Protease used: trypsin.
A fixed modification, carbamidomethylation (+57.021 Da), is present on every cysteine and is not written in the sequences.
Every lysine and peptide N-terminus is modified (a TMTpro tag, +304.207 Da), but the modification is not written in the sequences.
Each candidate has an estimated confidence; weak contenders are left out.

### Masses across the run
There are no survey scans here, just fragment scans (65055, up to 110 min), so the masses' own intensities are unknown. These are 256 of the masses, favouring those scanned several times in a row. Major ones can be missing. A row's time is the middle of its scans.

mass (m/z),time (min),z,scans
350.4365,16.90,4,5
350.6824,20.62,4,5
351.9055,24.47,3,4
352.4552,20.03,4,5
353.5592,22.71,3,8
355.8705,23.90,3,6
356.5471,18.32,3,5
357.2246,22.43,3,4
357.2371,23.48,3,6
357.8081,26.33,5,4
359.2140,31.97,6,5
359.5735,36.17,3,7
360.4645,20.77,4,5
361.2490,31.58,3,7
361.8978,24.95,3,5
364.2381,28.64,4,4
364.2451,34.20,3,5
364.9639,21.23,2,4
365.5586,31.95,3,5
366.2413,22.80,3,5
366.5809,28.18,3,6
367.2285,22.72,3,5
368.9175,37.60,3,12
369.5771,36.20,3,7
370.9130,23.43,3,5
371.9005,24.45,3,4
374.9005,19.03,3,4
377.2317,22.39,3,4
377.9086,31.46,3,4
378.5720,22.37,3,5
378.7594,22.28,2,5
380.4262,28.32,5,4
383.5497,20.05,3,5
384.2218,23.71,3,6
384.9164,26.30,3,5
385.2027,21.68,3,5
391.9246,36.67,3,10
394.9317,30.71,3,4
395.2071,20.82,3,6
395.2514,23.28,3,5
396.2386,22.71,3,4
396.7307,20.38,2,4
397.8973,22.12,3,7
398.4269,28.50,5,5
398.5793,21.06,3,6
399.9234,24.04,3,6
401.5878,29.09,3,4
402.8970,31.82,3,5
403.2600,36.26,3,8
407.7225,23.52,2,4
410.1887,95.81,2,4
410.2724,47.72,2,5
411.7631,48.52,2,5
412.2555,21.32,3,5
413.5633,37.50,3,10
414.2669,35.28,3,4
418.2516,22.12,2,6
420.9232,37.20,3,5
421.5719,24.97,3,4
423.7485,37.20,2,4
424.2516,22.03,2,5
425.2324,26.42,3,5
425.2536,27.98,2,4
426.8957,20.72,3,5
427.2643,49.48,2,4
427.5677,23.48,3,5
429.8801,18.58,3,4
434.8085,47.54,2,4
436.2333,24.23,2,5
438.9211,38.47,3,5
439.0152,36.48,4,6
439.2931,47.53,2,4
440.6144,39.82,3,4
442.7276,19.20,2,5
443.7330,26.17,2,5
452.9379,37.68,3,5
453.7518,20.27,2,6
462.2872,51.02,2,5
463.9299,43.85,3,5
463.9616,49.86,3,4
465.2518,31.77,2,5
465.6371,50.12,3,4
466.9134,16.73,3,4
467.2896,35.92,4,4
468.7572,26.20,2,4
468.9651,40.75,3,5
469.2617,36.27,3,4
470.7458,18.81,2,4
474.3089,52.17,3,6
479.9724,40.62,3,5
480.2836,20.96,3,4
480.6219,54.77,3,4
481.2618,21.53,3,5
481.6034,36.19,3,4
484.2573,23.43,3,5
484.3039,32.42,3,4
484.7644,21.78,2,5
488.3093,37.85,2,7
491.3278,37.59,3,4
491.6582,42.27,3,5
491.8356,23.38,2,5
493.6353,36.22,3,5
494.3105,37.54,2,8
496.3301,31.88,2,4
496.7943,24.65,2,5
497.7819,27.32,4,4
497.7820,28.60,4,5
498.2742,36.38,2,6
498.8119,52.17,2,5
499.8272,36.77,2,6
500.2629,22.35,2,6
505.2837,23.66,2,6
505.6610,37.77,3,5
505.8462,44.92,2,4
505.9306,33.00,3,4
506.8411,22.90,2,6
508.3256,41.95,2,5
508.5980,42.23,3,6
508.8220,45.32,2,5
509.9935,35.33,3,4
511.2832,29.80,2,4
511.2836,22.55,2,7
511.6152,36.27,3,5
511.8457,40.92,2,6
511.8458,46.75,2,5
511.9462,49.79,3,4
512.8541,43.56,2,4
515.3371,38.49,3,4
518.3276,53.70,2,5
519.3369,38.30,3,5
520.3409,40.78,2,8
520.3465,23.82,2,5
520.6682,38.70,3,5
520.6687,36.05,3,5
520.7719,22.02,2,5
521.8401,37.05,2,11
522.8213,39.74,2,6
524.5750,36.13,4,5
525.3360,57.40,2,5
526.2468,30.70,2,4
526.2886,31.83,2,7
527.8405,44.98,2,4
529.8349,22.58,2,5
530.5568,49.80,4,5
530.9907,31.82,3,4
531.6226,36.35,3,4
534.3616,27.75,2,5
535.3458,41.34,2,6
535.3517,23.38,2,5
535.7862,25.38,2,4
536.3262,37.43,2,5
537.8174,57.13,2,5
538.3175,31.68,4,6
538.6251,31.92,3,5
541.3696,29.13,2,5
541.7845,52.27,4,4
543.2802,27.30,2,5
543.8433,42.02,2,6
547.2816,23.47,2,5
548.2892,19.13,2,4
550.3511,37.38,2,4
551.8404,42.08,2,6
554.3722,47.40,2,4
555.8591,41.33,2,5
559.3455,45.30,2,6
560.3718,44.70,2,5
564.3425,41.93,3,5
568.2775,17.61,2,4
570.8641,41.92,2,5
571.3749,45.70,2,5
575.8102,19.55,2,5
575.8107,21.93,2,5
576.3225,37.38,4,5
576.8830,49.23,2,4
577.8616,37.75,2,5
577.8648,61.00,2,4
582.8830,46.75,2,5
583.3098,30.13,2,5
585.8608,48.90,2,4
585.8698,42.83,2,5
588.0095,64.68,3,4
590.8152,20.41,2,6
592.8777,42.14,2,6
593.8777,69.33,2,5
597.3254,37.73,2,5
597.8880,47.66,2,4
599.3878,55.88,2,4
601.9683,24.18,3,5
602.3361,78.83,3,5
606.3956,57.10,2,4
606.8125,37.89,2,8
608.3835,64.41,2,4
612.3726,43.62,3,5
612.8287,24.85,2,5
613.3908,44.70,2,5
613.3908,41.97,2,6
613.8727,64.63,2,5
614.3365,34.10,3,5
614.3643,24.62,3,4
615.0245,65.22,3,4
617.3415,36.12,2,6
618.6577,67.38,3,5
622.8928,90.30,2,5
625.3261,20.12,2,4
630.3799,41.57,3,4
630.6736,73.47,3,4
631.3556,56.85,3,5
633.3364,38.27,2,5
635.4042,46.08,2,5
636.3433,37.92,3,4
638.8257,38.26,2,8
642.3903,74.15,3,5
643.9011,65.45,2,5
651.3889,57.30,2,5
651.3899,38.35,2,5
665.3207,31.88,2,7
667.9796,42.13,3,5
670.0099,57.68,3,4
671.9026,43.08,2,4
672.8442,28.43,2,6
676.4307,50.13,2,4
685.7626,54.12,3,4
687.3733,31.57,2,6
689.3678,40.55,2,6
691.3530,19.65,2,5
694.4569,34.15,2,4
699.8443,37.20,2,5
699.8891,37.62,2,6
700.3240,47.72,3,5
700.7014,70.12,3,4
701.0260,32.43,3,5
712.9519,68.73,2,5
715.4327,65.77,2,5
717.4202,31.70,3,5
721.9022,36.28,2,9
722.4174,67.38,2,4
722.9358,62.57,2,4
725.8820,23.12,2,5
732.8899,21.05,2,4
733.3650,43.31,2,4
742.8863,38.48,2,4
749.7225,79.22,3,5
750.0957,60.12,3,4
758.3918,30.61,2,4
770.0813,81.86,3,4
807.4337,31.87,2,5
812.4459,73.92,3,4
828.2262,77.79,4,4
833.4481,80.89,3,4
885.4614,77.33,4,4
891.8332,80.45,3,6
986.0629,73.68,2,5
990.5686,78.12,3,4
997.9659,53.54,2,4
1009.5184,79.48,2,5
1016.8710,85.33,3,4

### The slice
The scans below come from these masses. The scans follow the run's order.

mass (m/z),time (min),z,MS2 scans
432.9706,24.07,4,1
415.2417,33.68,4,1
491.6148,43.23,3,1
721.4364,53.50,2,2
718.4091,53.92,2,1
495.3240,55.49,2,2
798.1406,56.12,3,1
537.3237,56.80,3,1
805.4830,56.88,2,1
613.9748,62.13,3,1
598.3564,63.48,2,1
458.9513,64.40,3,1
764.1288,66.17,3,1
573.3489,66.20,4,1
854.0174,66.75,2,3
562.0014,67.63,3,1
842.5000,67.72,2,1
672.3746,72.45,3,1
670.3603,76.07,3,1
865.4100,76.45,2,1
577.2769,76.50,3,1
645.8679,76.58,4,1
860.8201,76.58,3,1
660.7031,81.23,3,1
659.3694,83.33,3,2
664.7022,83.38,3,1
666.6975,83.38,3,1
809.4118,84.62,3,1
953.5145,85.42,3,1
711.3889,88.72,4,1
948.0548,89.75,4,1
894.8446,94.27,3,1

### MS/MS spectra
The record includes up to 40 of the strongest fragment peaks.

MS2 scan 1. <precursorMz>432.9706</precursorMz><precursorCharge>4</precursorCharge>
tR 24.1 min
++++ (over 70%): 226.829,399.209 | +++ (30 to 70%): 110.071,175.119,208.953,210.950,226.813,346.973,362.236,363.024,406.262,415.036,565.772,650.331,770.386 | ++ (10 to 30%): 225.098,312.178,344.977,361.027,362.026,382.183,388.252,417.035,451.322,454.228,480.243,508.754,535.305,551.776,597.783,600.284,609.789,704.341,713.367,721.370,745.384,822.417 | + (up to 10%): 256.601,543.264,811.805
Likeliest peptide: TQ[+0.9840]DATHGNSLSHR (high, 99%)
Fragment assignments:
* 110.071 = imm. H
* 175.119 = y1
* 225.098 = internal SH
* 312.178 = y2
* 382.183 = y3-NH3
* 399.209 = y3
* 406.262 = b1
* 454.228 = y8 2+
* 480.243 = b6 2+
* 508.754 = b7 2+
* 535.305 = b2
* 565.772 = b8 2+
* 597.783 = y11 2+
* 600.284 = b9-H2O 2+
* 650.331 = b3
* 704.341 = b4-NH3
* 713.367 = y6
* 721.370 = b4
* 770.386 = y7
* 822.417 = b5

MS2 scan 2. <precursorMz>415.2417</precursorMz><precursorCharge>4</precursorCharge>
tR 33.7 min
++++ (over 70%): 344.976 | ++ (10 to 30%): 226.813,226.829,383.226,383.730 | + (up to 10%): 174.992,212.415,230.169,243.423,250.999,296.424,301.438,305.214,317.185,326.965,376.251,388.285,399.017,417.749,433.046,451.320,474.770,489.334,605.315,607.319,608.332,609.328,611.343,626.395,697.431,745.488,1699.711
Likeliest peptide: AIHAHNVCK (fairly high, 90%)
Fragment assignments:
* 305.214 = intact tag
* 376.251 = b1
* 417.749 = b5 2+
* 451.320 = y1
* 474.770 = b6 2+
* 489.334 = b2
* 626.395 = b3
* 697.431 = b4

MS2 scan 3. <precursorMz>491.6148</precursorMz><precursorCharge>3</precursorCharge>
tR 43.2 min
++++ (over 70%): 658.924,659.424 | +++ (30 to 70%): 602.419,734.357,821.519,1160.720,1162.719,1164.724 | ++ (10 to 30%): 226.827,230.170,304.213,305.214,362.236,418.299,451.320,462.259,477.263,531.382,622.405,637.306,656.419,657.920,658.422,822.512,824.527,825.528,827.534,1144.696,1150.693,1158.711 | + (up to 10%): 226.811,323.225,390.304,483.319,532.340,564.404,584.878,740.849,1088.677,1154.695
Likeliest peptide: IIAHPNYNAR (fairly high, 90%)
Fragment assignments:
* 305.214 = intact tag
* 390.304 = a1
* 418.299 = b1
* 531.382 = b2
* 602.419 = b3
* 637.306 = y5
* 734.357 = y6

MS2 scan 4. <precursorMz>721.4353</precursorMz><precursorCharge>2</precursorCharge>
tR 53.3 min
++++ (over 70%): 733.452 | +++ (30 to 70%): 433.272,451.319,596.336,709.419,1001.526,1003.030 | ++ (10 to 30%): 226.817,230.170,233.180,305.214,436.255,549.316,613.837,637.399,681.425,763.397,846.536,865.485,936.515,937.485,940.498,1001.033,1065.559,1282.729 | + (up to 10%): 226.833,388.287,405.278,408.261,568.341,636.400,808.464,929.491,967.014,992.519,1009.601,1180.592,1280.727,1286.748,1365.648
Likeliest peptide: QYLPGGAK (high, 98%)
Fragment assignments:
* 305.214 = intact tag
* 405.278 = a1
* 433.272 = b1
* 451.319 = y1
* 568.341 = a2
* 596.336 = b2
* 636.400 = y4
* 681.425 = a3
* 709.419 = b3
* 733.452 = y5
* 846.536 = y6
* 1009.601 = y7
Likely also present: MNKDEAGGNWK [z=3] - y2 637.399, y4 808.464, y5 865.485, y6 936.515, y7 1065.559, y8 1180.592

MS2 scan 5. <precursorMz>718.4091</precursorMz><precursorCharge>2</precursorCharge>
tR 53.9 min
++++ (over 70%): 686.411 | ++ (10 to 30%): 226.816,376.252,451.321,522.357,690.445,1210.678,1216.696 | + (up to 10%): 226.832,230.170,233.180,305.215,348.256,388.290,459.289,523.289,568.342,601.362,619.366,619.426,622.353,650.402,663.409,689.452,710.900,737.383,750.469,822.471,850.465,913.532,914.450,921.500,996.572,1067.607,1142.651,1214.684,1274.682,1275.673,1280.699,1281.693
Likeliest peptide: AM[+15.9949]YS[+27.9949]IAK (low, 40%) / something else (low, 60%)
Fragment assignments:
* 305.215 = intact tag
* 348.256 = a1
* 376.252 = b1
* 451.321 = y1
* 459.289 = b2-CH4SO
* 522.357 = y2
* 523.289 = b2
* 622.353 = b3-CH4SO
* 686.411 = precursor-CH4SO 2+
* 737.383 = b4-CH4SO
* 750.469 = y4
* 850.465 = b5-CH4SO
* 913.532 = y5
* 921.500 = b6-CH4SO
* 996.572 = y6-CH4SO

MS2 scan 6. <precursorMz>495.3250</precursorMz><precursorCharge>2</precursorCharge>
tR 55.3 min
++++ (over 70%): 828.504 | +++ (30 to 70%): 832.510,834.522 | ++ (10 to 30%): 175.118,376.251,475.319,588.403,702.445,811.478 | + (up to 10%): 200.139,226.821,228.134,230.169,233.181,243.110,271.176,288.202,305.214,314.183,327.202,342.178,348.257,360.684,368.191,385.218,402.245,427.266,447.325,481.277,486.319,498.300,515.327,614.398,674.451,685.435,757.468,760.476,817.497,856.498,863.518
Likeliest peptide: LGIGGIR (very low, 35%) / something else (medium, 65%)
Fragment assignments:
* 175.118 = y1
* 228.134 = internal GIG
* 271.176 = y2-NH3
* 288.202 = y2
* 305.214 = intact tag
* 385.218 = y4-NH3
* 402.245 = y4
* 447.325 = a2
* 475.319 = b2
* 486.319 = precursor-H2O 2+
* 498.300 = y5-NH3
* 515.327 = y5
* 588.403 = b3
* 674.451 = a5
* 702.445 = b5

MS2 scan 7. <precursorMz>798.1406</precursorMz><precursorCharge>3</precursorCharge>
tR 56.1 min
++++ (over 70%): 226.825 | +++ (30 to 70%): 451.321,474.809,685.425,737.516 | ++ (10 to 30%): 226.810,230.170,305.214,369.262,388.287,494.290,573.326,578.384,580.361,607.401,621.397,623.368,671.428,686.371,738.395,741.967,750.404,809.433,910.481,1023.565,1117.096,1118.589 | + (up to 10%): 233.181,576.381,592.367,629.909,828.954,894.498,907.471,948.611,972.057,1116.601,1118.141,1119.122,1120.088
Likeliest peptide: KPGGPPVQITADGDK (high, 99%)
Fragment assignments:
* 305.214 = intact tag
* 369.262 = b1 2+
* 451.321 = y1
* 474.809 = b4 2+
* 621.397 = b7 2+
* 623.368 = y3
* 685.425 = b8 2+
* 737.516 = b1
* 738.395 = y4
* 741.967 = b9 2+
* 809.433 = y5
* 910.481 = y6
* 948.611 = b4
* 1023.565 = y7

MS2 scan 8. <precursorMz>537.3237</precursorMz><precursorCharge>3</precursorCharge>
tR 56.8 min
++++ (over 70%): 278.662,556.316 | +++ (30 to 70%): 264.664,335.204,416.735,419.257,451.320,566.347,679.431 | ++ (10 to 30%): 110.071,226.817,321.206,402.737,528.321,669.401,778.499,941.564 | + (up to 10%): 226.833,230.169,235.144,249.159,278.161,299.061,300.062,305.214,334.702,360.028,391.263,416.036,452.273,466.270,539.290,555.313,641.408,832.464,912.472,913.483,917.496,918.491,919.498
Likeliest peptide: NHLYVIDK (high, 99%)
Fragment assignments:
* 110.071 = imm. H
* 278.662 = b2 2+
* 305.214 = intact tag
* 335.204 = b3 2+
* 391.263 = a1
* 416.735 = b4 2+
* 419.257 = b1
* 451.320 = y1
* 466.270 = b5 2+
* 528.321 = a2
* 539.290 = b2-NH3
* 556.316 = b2
* 566.347 = y2
* 641.408 = a3
* 669.401 = b3
* 679.431 = y3
* 778.499 = y4
* 832.464 = b4
* 941.564 = y5

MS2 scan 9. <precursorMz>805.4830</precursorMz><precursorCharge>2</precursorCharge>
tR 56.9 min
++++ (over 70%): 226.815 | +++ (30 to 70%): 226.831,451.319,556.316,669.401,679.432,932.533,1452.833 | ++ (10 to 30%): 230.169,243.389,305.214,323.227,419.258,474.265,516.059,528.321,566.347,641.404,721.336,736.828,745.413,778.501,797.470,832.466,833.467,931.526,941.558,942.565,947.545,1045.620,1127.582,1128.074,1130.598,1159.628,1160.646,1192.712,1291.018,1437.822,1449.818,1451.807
The same neutral mass as scan 8, at another charge and at about the same time. The peaks in common include scan 8's b2, b3, b4, y1, y2, y3, y4 and y5.
Likeliest peptide: NHLYVIDK (high, 99%)
Fragment assignments:
* 305.214 = intact tag
* 419.258 = b1
* 451.319 = y1
* 528.321 = a2
* 556.316 = b2
* 566.347 = y2
* 641.404 = a3
* 669.401 = b3
* 679.432 = y3
* 778.501 = y4
* 832.466 = b4
* 931.526 = b5
* 941.558 = y5
* 942.565 = y5 isotope

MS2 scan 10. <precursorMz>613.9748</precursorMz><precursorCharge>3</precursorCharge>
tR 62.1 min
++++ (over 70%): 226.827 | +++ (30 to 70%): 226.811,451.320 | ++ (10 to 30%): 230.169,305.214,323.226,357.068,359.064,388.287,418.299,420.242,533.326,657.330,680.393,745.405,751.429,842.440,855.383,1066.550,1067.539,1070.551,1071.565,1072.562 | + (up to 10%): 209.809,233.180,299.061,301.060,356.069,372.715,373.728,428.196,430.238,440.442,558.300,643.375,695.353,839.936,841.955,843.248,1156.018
Likeliest peptide: DLFAYACHQASPR (high, 99%)
Fragment assignments:
* 305.214 = intact tag
* 420.242 = b1
* 428.196 = y7 2+
* 430.238 = y4
* 533.326 = b2
* 558.300 = y5
* 680.393 = b3
* 695.353 = y6
* 751.429 = b4
* 855.383 = y7

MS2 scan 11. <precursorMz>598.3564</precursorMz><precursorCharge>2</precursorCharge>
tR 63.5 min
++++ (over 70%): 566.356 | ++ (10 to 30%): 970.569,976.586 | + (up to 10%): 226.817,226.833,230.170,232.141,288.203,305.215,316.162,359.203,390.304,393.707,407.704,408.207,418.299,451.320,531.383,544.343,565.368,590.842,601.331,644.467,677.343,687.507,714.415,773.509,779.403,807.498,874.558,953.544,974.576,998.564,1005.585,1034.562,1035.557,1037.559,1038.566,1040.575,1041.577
Likeliest peptide: LLLETM[+15.9949]R (fairly high, 90%)
Fragment assignments:
* 305.215 = intact tag
* 359.203 = y3-CH4SO
* 390.304 = a1
* 418.299 = b1
* 531.383 = b2
* 566.356 = precursor-CH4SO 2+
* 601.331 = y5-CH4SO
* 644.467 = b3
* 714.415 = y6-CH4SO
* 773.509 = b4
* 874.558 = b5

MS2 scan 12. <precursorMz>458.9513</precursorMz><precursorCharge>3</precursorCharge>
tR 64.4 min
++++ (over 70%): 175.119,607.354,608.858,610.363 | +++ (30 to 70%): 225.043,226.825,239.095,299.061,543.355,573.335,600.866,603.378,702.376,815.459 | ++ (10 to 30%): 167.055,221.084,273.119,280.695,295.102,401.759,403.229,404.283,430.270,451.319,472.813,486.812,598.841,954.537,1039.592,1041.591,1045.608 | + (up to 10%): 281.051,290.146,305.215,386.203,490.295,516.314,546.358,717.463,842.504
Likeliest peptide: VRLEGILDR (high, 99%)
Fragment assignments:
* 175.119 = y1
* 273.119 = y2-NH3
* 280.695 = b2 2+
* 290.146 = y2
* 305.215 = intact tag
* 386.203 = y3-NH3
* 401.759 = b4 2+
* 403.229 = y3
* 404.283 = b1
* 430.270 = b5 2+
* 486.812 = b6 2+
* 516.314 = y4
* 543.355 = b7 2+
* 573.335 = y5
* 600.866 = b8 2+
* 702.376 = y6
* 815.459 = y7
* 842.504 = b5-NH3
* 954.537 = y8-NH3

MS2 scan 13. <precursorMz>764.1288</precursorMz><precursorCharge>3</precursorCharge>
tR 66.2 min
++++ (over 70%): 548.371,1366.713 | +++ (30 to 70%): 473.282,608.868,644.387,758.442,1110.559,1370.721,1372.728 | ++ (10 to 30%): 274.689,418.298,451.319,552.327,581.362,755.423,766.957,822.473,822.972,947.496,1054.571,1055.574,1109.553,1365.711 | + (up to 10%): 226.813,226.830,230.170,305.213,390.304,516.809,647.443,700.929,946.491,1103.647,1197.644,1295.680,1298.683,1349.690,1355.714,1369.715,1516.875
Likeliest peptide: RIVSNTGALALDQVPK (high, 98%)
Fragment assignments:
* 274.689 = y2 2+
* 305.213 = intact tag
* 451.319 = y1
* 516.809 = b7 2+
* 548.371 = y2
* 552.327 = b8 2+
* 608.868 = b9 2+
* 644.387 = b10 2+
* 647.443 = y3
* 700.929 = b11 2+
* 758.442 = b12 2+
* 822.473 = b13 2+
* 822.972 = b13 2+ isotope
* 1103.647 = b8
Likely also present: LYTSLGDAAVGR [z=2] - y5 473.282, b2 581.362, y10 946.491, b7 1054.571, y11 1109.553

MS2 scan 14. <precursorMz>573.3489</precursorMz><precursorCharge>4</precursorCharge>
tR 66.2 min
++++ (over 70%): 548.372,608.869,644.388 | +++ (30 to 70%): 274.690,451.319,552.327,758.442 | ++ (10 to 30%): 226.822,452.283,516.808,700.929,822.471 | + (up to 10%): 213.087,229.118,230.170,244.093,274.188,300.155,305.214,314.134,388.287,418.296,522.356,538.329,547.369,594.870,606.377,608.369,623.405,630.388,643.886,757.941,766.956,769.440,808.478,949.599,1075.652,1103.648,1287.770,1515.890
The same neutral mass as scan 13, in a different charge state and at about the same time. Recurring here: scan 13's b9 2+, b10 2+, b11 2+, b12 2+, b13 2+, y1, y2 and y2 2+.
Likeliest peptide: RIVSNTGALALDQVPK (high, 99%)
Fragment assignments:
* 229.118 = internal LD
* 244.093 = internal DQ
* 274.690 = y2 2+
* 300.155 = internal ALD
* 305.214 = intact tag
* 451.319 = y1
* 516.808 = b7 2+
* 548.372 = y2
* 552.327 = b8 2+
* 608.869 = b9 2+
* 644.388 = b10 2+
* 700.929 = b11 2+
* 758.442 = b12 2+
* 822.471 = b13 2+
* 1075.652 = a8
* 1103.648 = b8
* 1287.770 = b10
* 1515.890 = b12

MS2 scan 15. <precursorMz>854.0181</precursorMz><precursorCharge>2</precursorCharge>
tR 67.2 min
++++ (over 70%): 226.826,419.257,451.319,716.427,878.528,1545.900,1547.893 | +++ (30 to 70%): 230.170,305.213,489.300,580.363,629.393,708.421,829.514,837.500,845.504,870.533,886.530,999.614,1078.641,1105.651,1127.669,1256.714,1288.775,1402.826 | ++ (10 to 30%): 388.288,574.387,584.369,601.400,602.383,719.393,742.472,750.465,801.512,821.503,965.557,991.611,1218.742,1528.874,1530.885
Likeliest peptide: NPILQSGLEK (high, 98%)
Fragment assignments:
* 305.213 = intact tag
* 419.257 = b1
* 451.319 = y1
* 580.363 = y2
* 601.400 = a3
* 629.393 = b3
* 742.472 = b4
* 750.465 = y4
* 837.500 = y5
* 845.504 = precursor-NH3 2+
* 870.533 = b5
* 965.557 = y6
* 1078.641 = y7
* 1127.669 = b8
* 1256.714 = b9
* 1288.775 = y9
Likely also present: PSINIGIQEK [z=2] - b2 489.300, b3 602.383, y3 708.421, b4 716.427, y4 821.503, b5 829.514, y5 878.528, b6 886.530, y6 991.611, b7 999.614, y7 1105.651, y8 1218.742

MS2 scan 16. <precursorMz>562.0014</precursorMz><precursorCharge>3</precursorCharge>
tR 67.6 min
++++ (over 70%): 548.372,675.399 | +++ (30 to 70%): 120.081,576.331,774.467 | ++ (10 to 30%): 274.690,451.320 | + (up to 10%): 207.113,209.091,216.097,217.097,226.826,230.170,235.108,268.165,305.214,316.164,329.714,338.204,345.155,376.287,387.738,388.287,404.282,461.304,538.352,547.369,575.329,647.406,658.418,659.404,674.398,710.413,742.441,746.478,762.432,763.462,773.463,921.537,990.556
Likeliest peptide: VGDVVFSQPK (high, 99%)
Fragment assignments:
* 120.081 = imm. F
* 207.113 = internal FS-CO
* 216.097 = internal SQ
* 217.097 = internal FS-H2O
* 235.108 = internal FS
* 274.690 = y2 2+
* 305.214 = intact tag
* 376.287 = a1
* 404.282 = b1
* 451.320 = y1
* 461.304 = b2
* 548.372 = y2
* 576.331 = b3
* 647.406 = a4
* 658.418 = y3-H2O
* 659.404 = y3-NH3
* 675.399 = b4
* 763.462 = y4
* 774.467 = b5
* 921.537 = b6
* 990.556 = b7-H2O

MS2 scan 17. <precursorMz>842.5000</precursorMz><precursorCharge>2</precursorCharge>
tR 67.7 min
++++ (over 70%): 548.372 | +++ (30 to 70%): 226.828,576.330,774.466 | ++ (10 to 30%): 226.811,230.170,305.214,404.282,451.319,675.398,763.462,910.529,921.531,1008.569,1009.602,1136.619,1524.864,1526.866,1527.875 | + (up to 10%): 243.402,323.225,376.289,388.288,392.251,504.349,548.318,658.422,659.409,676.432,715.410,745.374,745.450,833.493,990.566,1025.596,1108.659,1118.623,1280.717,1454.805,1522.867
Same neutral mass as scan 16, in a different charge state and at about the same time. The peaks in common include scan 16's b1, b3, b4, b5, b6, y1, y2 and y4.
Likeliest peptide: VGDVVFSQPK (high, 99%)
Fragment assignments:
* 305.214 = intact tag
* 376.289 = a1
* 404.282 = b1
* 451.319 = y1
* 548.372 = y2
* 576.330 = b3
* 658.422 = y3-H2O
* 659.409 = y3-NH3
* 675.398 = b4
* 676.432 = y3
* 745.450 = y4-H2O
* 763.462 = y4
* 774.466 = b5
* 833.493 = precursor-H2O 2+
* 910.529 = y5
* 921.531 = b6
* 1008.569 = b7
* 1009.602 = y6
* 1108.659 = y7
* 1118.623 = b8-H2O
* 1136.619 = b8
* 1280.717 = y9

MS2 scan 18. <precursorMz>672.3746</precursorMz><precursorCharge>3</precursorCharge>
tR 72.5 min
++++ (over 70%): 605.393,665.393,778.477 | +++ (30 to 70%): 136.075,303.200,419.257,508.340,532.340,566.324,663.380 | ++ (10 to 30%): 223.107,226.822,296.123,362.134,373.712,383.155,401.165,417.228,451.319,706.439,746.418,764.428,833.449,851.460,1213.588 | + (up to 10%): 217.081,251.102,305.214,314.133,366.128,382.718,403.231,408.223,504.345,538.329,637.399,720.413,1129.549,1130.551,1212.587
Likeliest peptide: NFVIPSESMTPGK (high, 99%)
Fragment assignments:
* 217.081 = internal SE
* 296.123 = internal PSE-H2O
* 303.200 = y3 2+
* 305.214 = intact tag
* 314.133 = internal PSE
* 401.165 = internal PSES
* 419.257 = b1
* 451.319 = y1
* 508.340 = y2
* 538.329 = a2
* 566.324 = b2
* 605.393 = y3
* 637.399 = a3
* 665.393 = b3
* 706.439 = y4
* 778.477 = b4

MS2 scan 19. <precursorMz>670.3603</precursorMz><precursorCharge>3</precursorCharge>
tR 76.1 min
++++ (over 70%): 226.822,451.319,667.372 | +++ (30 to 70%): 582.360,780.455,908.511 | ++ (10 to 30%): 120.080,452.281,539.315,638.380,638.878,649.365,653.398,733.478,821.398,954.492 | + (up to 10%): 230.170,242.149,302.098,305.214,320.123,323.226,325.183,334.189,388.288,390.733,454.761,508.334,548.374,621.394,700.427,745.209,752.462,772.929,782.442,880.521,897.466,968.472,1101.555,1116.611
Likeliest peptide: FSQIQFGDEAMK (high, 99%)
Fragment assignments:
* 120.080 = imm. F
* 242.149 = internal QI
* 302.098 = internal GDE
* 305.214 = intact tag
* 320.123 = internal FGD
* 451.319 = y1
* 452.281 = b1
* 539.315 = b2
* 582.360 = y2
* 649.365 = b3-H2O
* 653.398 = y3
* 667.372 = b3
* 752.462 = a4
* 780.455 = b4
* 782.442 = y4
* 880.521 = a5
* 897.466 = y5
* 908.511 = b5
* 954.492 = y6
* 1101.555 = y7

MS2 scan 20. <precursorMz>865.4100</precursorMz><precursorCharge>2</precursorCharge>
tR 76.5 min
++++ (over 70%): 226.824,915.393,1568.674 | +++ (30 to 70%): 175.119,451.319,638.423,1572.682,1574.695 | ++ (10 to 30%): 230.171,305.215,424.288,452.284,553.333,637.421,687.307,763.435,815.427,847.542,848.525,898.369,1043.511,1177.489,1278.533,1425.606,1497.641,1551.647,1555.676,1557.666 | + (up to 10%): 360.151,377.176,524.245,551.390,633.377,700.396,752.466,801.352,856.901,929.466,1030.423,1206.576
Likeliest peptide: FTFDNNYFSDR (high, 99%)
Fragment assignments:
* 175.119 = y1
* 305.215 = intact tag
* 360.151 = y3-NH3
* 377.176 = y3
* 424.288 = a1
* 452.284 = b1
* 524.245 = y4
* 553.333 = b2
* 687.307 = y5
* 700.396 = b3
* 801.352 = y6
* 815.427 = b4
* 856.901 = precursor-NH3 2+
* 898.369 = y7-NH3
* 915.393 = y7
* 929.466 = b5
* 1030.423 = y8
* 1043.511 = b6
* 1177.489 = y9
* 1206.576 = b7
* 1278.533 = y10

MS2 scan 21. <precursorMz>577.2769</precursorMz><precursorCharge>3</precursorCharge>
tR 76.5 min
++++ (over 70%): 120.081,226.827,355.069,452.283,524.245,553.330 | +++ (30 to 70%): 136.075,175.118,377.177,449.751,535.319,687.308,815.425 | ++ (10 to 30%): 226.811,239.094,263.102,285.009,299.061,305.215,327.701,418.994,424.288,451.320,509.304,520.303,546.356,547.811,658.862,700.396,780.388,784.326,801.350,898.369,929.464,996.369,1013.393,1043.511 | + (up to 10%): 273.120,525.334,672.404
Same neutral mass as scan 20, at another charge and at about the same time. Shared peaks include scan 20's b4, b5, b6, y1, y3, y4, y5 and y6.
Likeliest peptide: FTFDNNYFSDR (high, 99%)
Fragment assignments:
* 120.081 = imm. F
* 136.075 = imm. Y
* 175.118 = y1
* 263.102 = internal FD
* 273.120 = y2-NH3
* 305.215 = intact tag
* 377.177 = y3
* 424.288 = a1
* 452.283 = b1
* 524.245 = y4
* 525.334 = a2
* 535.319 = b2-H2O
* 553.330 = b2
* 672.404 = a3
* 687.308 = y5
* 700.396 = b3
* 784.326 = y6-NH3
* 801.350 = y6
* 815.425 = b4
* 898.369 = y7-NH3
* 929.464 = b5
* 1013.393 = y8-NH3
* 1043.511 = b6

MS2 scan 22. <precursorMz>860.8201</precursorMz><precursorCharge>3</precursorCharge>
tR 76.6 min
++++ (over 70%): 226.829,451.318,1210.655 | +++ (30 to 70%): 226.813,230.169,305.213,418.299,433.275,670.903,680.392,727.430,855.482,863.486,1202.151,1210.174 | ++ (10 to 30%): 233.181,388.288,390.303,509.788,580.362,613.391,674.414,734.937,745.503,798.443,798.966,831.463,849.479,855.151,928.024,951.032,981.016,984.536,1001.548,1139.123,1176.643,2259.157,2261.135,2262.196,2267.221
Likeliest peptide: LFDLKDQQEQFEK (high, 99%)
Fragment assignments:
* 305.213 = intact tag
* 390.303 = a1
* 418.299 = b1
* 451.318 = y1
* 580.362 = y2
* 613.391 = b5 2+
* 670.903 = b6 2+
* 680.392 = b3
* 727.430 = y3
* 734.937 = b7 2+
* 798.966 = b8 2+
* 855.151 = precursor-NH3 3+
* 855.482 = y4
* 863.486 = b9 2+
* 951.032 = y10 2+
* 984.536 = y5

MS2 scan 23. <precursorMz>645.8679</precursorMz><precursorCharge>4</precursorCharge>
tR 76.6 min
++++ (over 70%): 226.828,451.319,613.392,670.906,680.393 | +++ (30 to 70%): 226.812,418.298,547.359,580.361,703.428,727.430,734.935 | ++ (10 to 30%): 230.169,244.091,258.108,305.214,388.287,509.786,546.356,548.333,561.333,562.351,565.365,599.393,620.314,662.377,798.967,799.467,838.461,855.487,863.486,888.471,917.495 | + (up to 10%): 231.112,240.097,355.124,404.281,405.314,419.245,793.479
The same neutral mass as scan 22, at another charge and at about the same time. The peaks in common include that scan's b6 2+, b7 2+, b8 2+, b9 2+, y1, y2, y3 and y4.
Likeliest peptide: LFDLKDQQEQFEK (high, 99%)
Fragment assignments:
* 240.097 = internal QE-H2O
* 244.091 = internal DQ
* 258.108 = internal QE
* 305.214 = intact tag
* 418.298 = b1
* 419.245 = y4-H2O 2+
* 451.319 = y1
* 547.359 = b2-H2O
* 548.333 = internal KD
* 562.351 = y2-H2O
* 565.365 = b2
* 580.361 = y2
* 613.392 = b5 2+
* 662.377 = b3-H2O
* 670.906 = b6 2+
* 680.393 = b3
* 727.430 = y3
* 734.935 = b7 2+
* 793.479 = b4
* 798.967 = b8 2+
* 799.467 = b8 2+ isotope
* 838.461 = y4-NH3
* 855.487 = y4
* 863.486 = b9 2+

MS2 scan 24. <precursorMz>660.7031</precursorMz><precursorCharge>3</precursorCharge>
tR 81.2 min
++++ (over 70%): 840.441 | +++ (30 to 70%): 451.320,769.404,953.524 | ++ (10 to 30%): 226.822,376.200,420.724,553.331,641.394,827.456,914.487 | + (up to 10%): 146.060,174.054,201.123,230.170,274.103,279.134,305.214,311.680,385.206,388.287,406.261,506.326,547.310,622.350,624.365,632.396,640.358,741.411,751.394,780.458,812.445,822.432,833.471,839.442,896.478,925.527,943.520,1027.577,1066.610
Likeliest peptide: TFSEAIISGEW[+3.9949]K (fairly high, 90%)
Fragment assignments:
* 201.123 = internal IS
* 274.103 = internal SGE
* 305.214 = intact tag
* 406.261 = b1
* 451.320 = y1
* 553.331 = b2
* 622.350 = b3-H2O
* 624.365 = y2-NH3
* 640.358 = b3
* 641.394 = y2
* 741.411 = a4
* 751.394 = b4-H2O
* 769.404 = b4
* 812.445 = a5
* 822.432 = b5-H2O
* 827.456 = y4
* 840.441 = b5
* 896.478 = y5-H2O
* 914.487 = y5
* 925.527 = a6
* 953.524 = b6
* 1027.577 = y6
* 1066.610 = b7

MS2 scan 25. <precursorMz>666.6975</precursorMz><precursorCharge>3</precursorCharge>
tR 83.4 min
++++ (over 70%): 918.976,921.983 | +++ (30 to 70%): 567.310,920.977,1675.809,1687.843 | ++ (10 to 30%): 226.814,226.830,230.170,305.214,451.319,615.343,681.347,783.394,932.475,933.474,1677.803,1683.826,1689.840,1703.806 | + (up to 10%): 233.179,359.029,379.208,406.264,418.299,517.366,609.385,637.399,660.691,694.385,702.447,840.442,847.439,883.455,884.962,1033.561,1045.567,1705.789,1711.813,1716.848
Likeliest peptide: TFSEAIISGEWK and a sodium ion in place of a proton (+21.982 Da), position not fixed by the fragments (low, 40%) / something else (low, 60%)
Fragment assignments:
* 305.214 = intact tag
* 406.264 = b1
* 451.319 = y1
* 615.343 = y8 2+
* 637.399 = y2
* 660.691 = precursor-H2O 3+
* 840.442 = b5
* 932.475 = y5
* 933.474 = y5 isotope
* 1045.567 = y6

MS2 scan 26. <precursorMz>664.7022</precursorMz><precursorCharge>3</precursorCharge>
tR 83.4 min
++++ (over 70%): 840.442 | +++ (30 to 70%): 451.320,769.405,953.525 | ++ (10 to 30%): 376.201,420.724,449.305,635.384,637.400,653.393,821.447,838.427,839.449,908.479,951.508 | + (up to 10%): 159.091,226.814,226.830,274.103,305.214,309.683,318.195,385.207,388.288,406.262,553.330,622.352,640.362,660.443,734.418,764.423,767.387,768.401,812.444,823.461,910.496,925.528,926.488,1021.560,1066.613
Compared with scan 24, the neutral mass is about 12.00 Da heavier. Shared peaks include that scan's b1, b2, b3, b4, b5, b6, b7 and y1. Moved by the same mass: scan 24's y2 to 653.393, y5 to 926.488.
Likeliest peptide: TFSEAIISGEW[+15.9949]K (medium, 75%) / something else (very low, 25%)
Fragment assignments:
* 159.091 = imm. W
* 274.103 = internal SGE
* 305.214 = intact tag
* 406.262 = b1
* 451.320 = y1
* 553.330 = b2
* 622.352 = b3-H2O
* 635.384 = y2-H2O
* 640.362 = b3
* 653.393 = y2
* 764.423 = y3-H2O
* 769.405 = b4
* 812.444 = a5
* 821.447 = y4-H2O
* 840.442 = b5
* 908.479 = y5-H2O
* 925.528 = a6
* 926.488 = y5
* 953.525 = b6
* 1021.560 = y6-H2O
* 1066.613 = b7

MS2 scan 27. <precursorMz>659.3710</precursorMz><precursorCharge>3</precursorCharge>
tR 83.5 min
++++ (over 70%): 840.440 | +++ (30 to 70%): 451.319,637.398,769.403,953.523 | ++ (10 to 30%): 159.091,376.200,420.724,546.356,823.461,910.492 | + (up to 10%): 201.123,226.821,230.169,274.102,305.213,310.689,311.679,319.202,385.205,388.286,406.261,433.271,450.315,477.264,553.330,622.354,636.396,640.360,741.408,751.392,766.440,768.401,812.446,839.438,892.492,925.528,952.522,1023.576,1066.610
Against scan 24, this peptide measures about 4.00 Da lighter. Shared peaks include that scan's b1, b2, b3, b4, b5, b6, b7 and y1. Shifted by that mass: that scan's y2 to 637.398, y4 to 823.461, y5 to 910.492, y6 to 1023.576.
Likeliest peptide: TFSEAIISGEWK (high, 99%)
Fragment assignments:
* 159.091 = imm. W
* 201.123 = internal IS
* 274.102 = internal SGE
* 305.213 = intact tag
* 310.689 = y2-NH3 2+
* 319.202 = y2 2+
* 406.261 = b1
* 451.319 = y1
* 553.330 = b2
* 622.354 = b3-H2O
* 637.398 = y2
* 640.360 = b3
* 741.408 = a4
* 751.392 = b4-H2O
* 766.440 = y3
* 769.403 = b4
* 812.446 = a5
* 823.461 = y4
* 840.440 = b5
* 910.492 = y5
* 925.528 = a6
* 953.523 = b6
* 1023.576 = y6
* 1066.610 = b7

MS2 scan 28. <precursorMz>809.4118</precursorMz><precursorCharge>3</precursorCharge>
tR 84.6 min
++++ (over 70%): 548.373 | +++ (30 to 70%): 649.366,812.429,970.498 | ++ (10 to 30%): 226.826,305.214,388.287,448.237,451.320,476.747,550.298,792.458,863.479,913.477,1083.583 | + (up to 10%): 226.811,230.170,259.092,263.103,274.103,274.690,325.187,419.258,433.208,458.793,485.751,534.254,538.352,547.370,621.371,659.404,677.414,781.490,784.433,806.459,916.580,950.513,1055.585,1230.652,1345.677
Likeliest peptide: NMVYTGLFDMSGEEPK (high, 99%)
Fragment assignments:
* 259.092 = internal EE
* 263.103 = internal FD
* 274.103 = internal SGE
* 274.690 = y2 2+
* 305.214 = intact tag
* 419.258 = b1
* 433.208 = internal GLFD
* 451.320 = y1
* 548.373 = y2
* 550.298 = b2
* 621.371 = a3
* 649.366 = b3
* 659.404 = y3-H2O
* 677.414 = y3
* 784.433 = a4
* 806.459 = y4
* 812.429 = b4
* 863.479 = y5
* 913.477 = b5
* 950.513 = y6
* 970.498 = b6
* 1055.585 = a7
* 1083.583 = b7
* 1230.652 = b8
* 1345.677 = b9

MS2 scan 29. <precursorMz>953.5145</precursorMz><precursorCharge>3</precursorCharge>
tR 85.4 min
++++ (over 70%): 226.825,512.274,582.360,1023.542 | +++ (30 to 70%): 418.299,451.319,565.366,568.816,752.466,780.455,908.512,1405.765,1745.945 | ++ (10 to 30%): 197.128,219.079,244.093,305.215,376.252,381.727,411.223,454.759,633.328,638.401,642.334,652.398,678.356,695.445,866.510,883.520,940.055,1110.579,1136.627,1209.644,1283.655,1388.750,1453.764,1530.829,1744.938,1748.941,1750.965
Likeliest peptide: IFSQQDLM[+15.9949]AVPVVDENGIMK (high, 99%)
Fragment assignments:
* 197.128 = internal VP
* 219.079 = internal M[+15.9949]A
* 244.093 = internal QD
* 305.215 = intact tag
* 411.223 = internal PVVD
* 418.299 = b1
* 451.319 = y1
* 565.366 = b2
* 582.360 = y2
* 652.398 = b3
* 695.445 = y3
* 752.466 = y4
* 780.455 = b4
* 866.510 = y5
* 908.512 = b5
* 1023.542 = b6
* 1110.579 = y7
* 1136.627 = b7
* 1209.644 = y8
* 1283.655 = b8
* 1388.750 = y10-NH3
* 1405.765 = y10
* 1453.764 = b10
* 1748.941 = b13

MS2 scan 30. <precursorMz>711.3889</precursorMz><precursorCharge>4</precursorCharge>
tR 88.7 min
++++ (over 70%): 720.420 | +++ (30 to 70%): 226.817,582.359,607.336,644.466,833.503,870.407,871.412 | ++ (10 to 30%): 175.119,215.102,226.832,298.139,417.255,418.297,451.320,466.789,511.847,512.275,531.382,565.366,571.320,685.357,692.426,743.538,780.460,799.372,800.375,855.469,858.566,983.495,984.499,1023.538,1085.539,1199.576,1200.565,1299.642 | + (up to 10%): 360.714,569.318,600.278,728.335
Relative to scan 29, this peptide measures about 16.00 Da lighter. Shared peaks include that scan's b1, b2, b4, b6, y1 and y2.
Likeliest peptide: IFSQQDLMAVPVVDENGIMK (fairly high, 90%)
Fragment assignments:
* 418.297 = b1
* 451.320 = y1
* 565.366 = b2
* 582.359 = y2
* 780.460 = b4
* 1023.538 = b6
Likely also present: ASSGLIVDTLAAQFYDR [z=3] - y1 175.119, y4 600.278, b4 607.336, b5 720.420, y5 728.335, y6 799.372, b6 833.503, y7 870.407, y8 983.495

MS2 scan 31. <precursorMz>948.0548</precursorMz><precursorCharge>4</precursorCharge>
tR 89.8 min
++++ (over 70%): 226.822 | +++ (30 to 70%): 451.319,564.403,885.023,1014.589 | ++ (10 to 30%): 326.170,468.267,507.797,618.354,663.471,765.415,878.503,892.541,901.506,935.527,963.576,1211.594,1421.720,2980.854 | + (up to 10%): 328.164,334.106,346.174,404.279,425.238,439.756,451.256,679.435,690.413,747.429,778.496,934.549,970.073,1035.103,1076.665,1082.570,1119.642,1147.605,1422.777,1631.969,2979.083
Likeliest peptide: VQSAGPGIPVEVLGLEAVPAAGDKFDIVK (fairly high, 90%)
Fragment assignments:
* 326.170 = internal PVE
* 404.279 = b1
* 425.238 = internal PVEV
* 451.319 = y1
* 663.471 = y3
* 679.435 = y6 2+
* 690.413 = b4
* 747.429 = b5
* 778.496 = y4
* 885.023 = y11 2+
* 901.506 = b7
* 934.549 = y12 2+
* 963.576 = y22 3+
* 970.073 = y13 2+
* 1014.589 = b8
* 1119.642 = y16 2+
Likely also present: ANQFLGM[+15.9949]EPLPTFIANDVIK [z=3] - y2 564.403, b3 618.354, b4 765.415, b5 878.503, y5 892.541, b6 935.527, y7 1076.665, b8 1211.594, y12 1631.969

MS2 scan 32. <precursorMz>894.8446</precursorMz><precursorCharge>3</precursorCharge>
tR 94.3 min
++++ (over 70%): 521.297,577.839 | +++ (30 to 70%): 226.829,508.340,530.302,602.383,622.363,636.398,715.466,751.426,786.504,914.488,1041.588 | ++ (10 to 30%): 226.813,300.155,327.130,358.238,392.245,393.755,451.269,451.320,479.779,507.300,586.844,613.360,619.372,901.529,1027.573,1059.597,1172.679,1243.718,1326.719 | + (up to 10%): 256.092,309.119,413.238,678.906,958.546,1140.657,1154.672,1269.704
Likeliest peptide: SPLIADGTLAIGELLYDQGK (high, 99%)
Fragment assignments:
* 300.155 = internal IAD
* 392.245 = b1
* 413.238 = internal LIAD
* 451.320 = y1
* 508.340 = y2
* 602.383 = b3
* 619.372 = y3-NH3
* 636.398 = y3
* 715.466 = b4
* 751.426 = y4
* 786.504 = b5
* 901.529 = b6
* 914.488 = y5
* 958.546 = b7
* 1027.573 = y6
* 1041.588 = b8-H2O
* 1059.597 = b8
* 1140.657 = y7
* 1154.672 = b9-H2O
* 1172.679 = b9
* 1243.718 = b10
* 1269.704 = y8
* 1326.719 = y9

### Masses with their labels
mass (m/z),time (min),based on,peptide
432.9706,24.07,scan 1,TQ[+0.9840]DATHGNSLSHR
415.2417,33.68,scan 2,AIHAHNVCK
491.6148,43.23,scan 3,IIAHPNYNAR
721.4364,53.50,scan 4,QYLPGGAK
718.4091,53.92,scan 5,AM[+15.9949]YS[+27.9949]IAK (only a guess)
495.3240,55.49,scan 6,LGIGGIR (only a guess)
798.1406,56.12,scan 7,KPGGPPVQITADGDK
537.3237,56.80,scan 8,NHLYVIDK
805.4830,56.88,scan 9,NHLYVIDK
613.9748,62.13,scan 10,DLFAYACHQASPR
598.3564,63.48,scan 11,LLLETM[+15.9949]R
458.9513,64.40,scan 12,VRLEGILDR
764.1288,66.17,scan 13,RIVSNTGALALDQVPK
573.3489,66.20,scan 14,RIVSNTGALALDQVPK
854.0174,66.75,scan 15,NPILQSGLEK
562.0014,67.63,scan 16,VGDVVFSQPK
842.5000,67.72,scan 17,VGDVVFSQPK
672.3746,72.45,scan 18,NFVIPSESMTPGK
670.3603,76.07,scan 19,FSQIQFGDEAMK
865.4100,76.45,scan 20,FTFDNNYFSDR
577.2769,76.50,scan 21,FTFDNNYFSDR
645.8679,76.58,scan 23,LFDLKDQQEQFEK
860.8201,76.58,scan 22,LFDLKDQQEQFEK
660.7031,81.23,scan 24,TFSEAIISGEW[+3.9949]K
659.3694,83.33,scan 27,TFSEAIISGEWK
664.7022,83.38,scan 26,TFSEAIISGEW[+15.9949]K (uncertain)
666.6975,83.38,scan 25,TFSEAIISGEWK with a sodium ion in place of a proton (+21.982 Da); the site is not settled (only a guess)
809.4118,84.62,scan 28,NMVYTGLFDMSGEEPK
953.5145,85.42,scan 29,IFSQQDLM[+15.9949]AVPVVDENGIMK
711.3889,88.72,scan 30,IFSQQDLMAVPVVDENGIMK
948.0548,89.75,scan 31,VQSAGPGIPVEVLGLEAVPAAGDKFDIVK
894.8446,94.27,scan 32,SPLIADGTLAIGELLYDQGK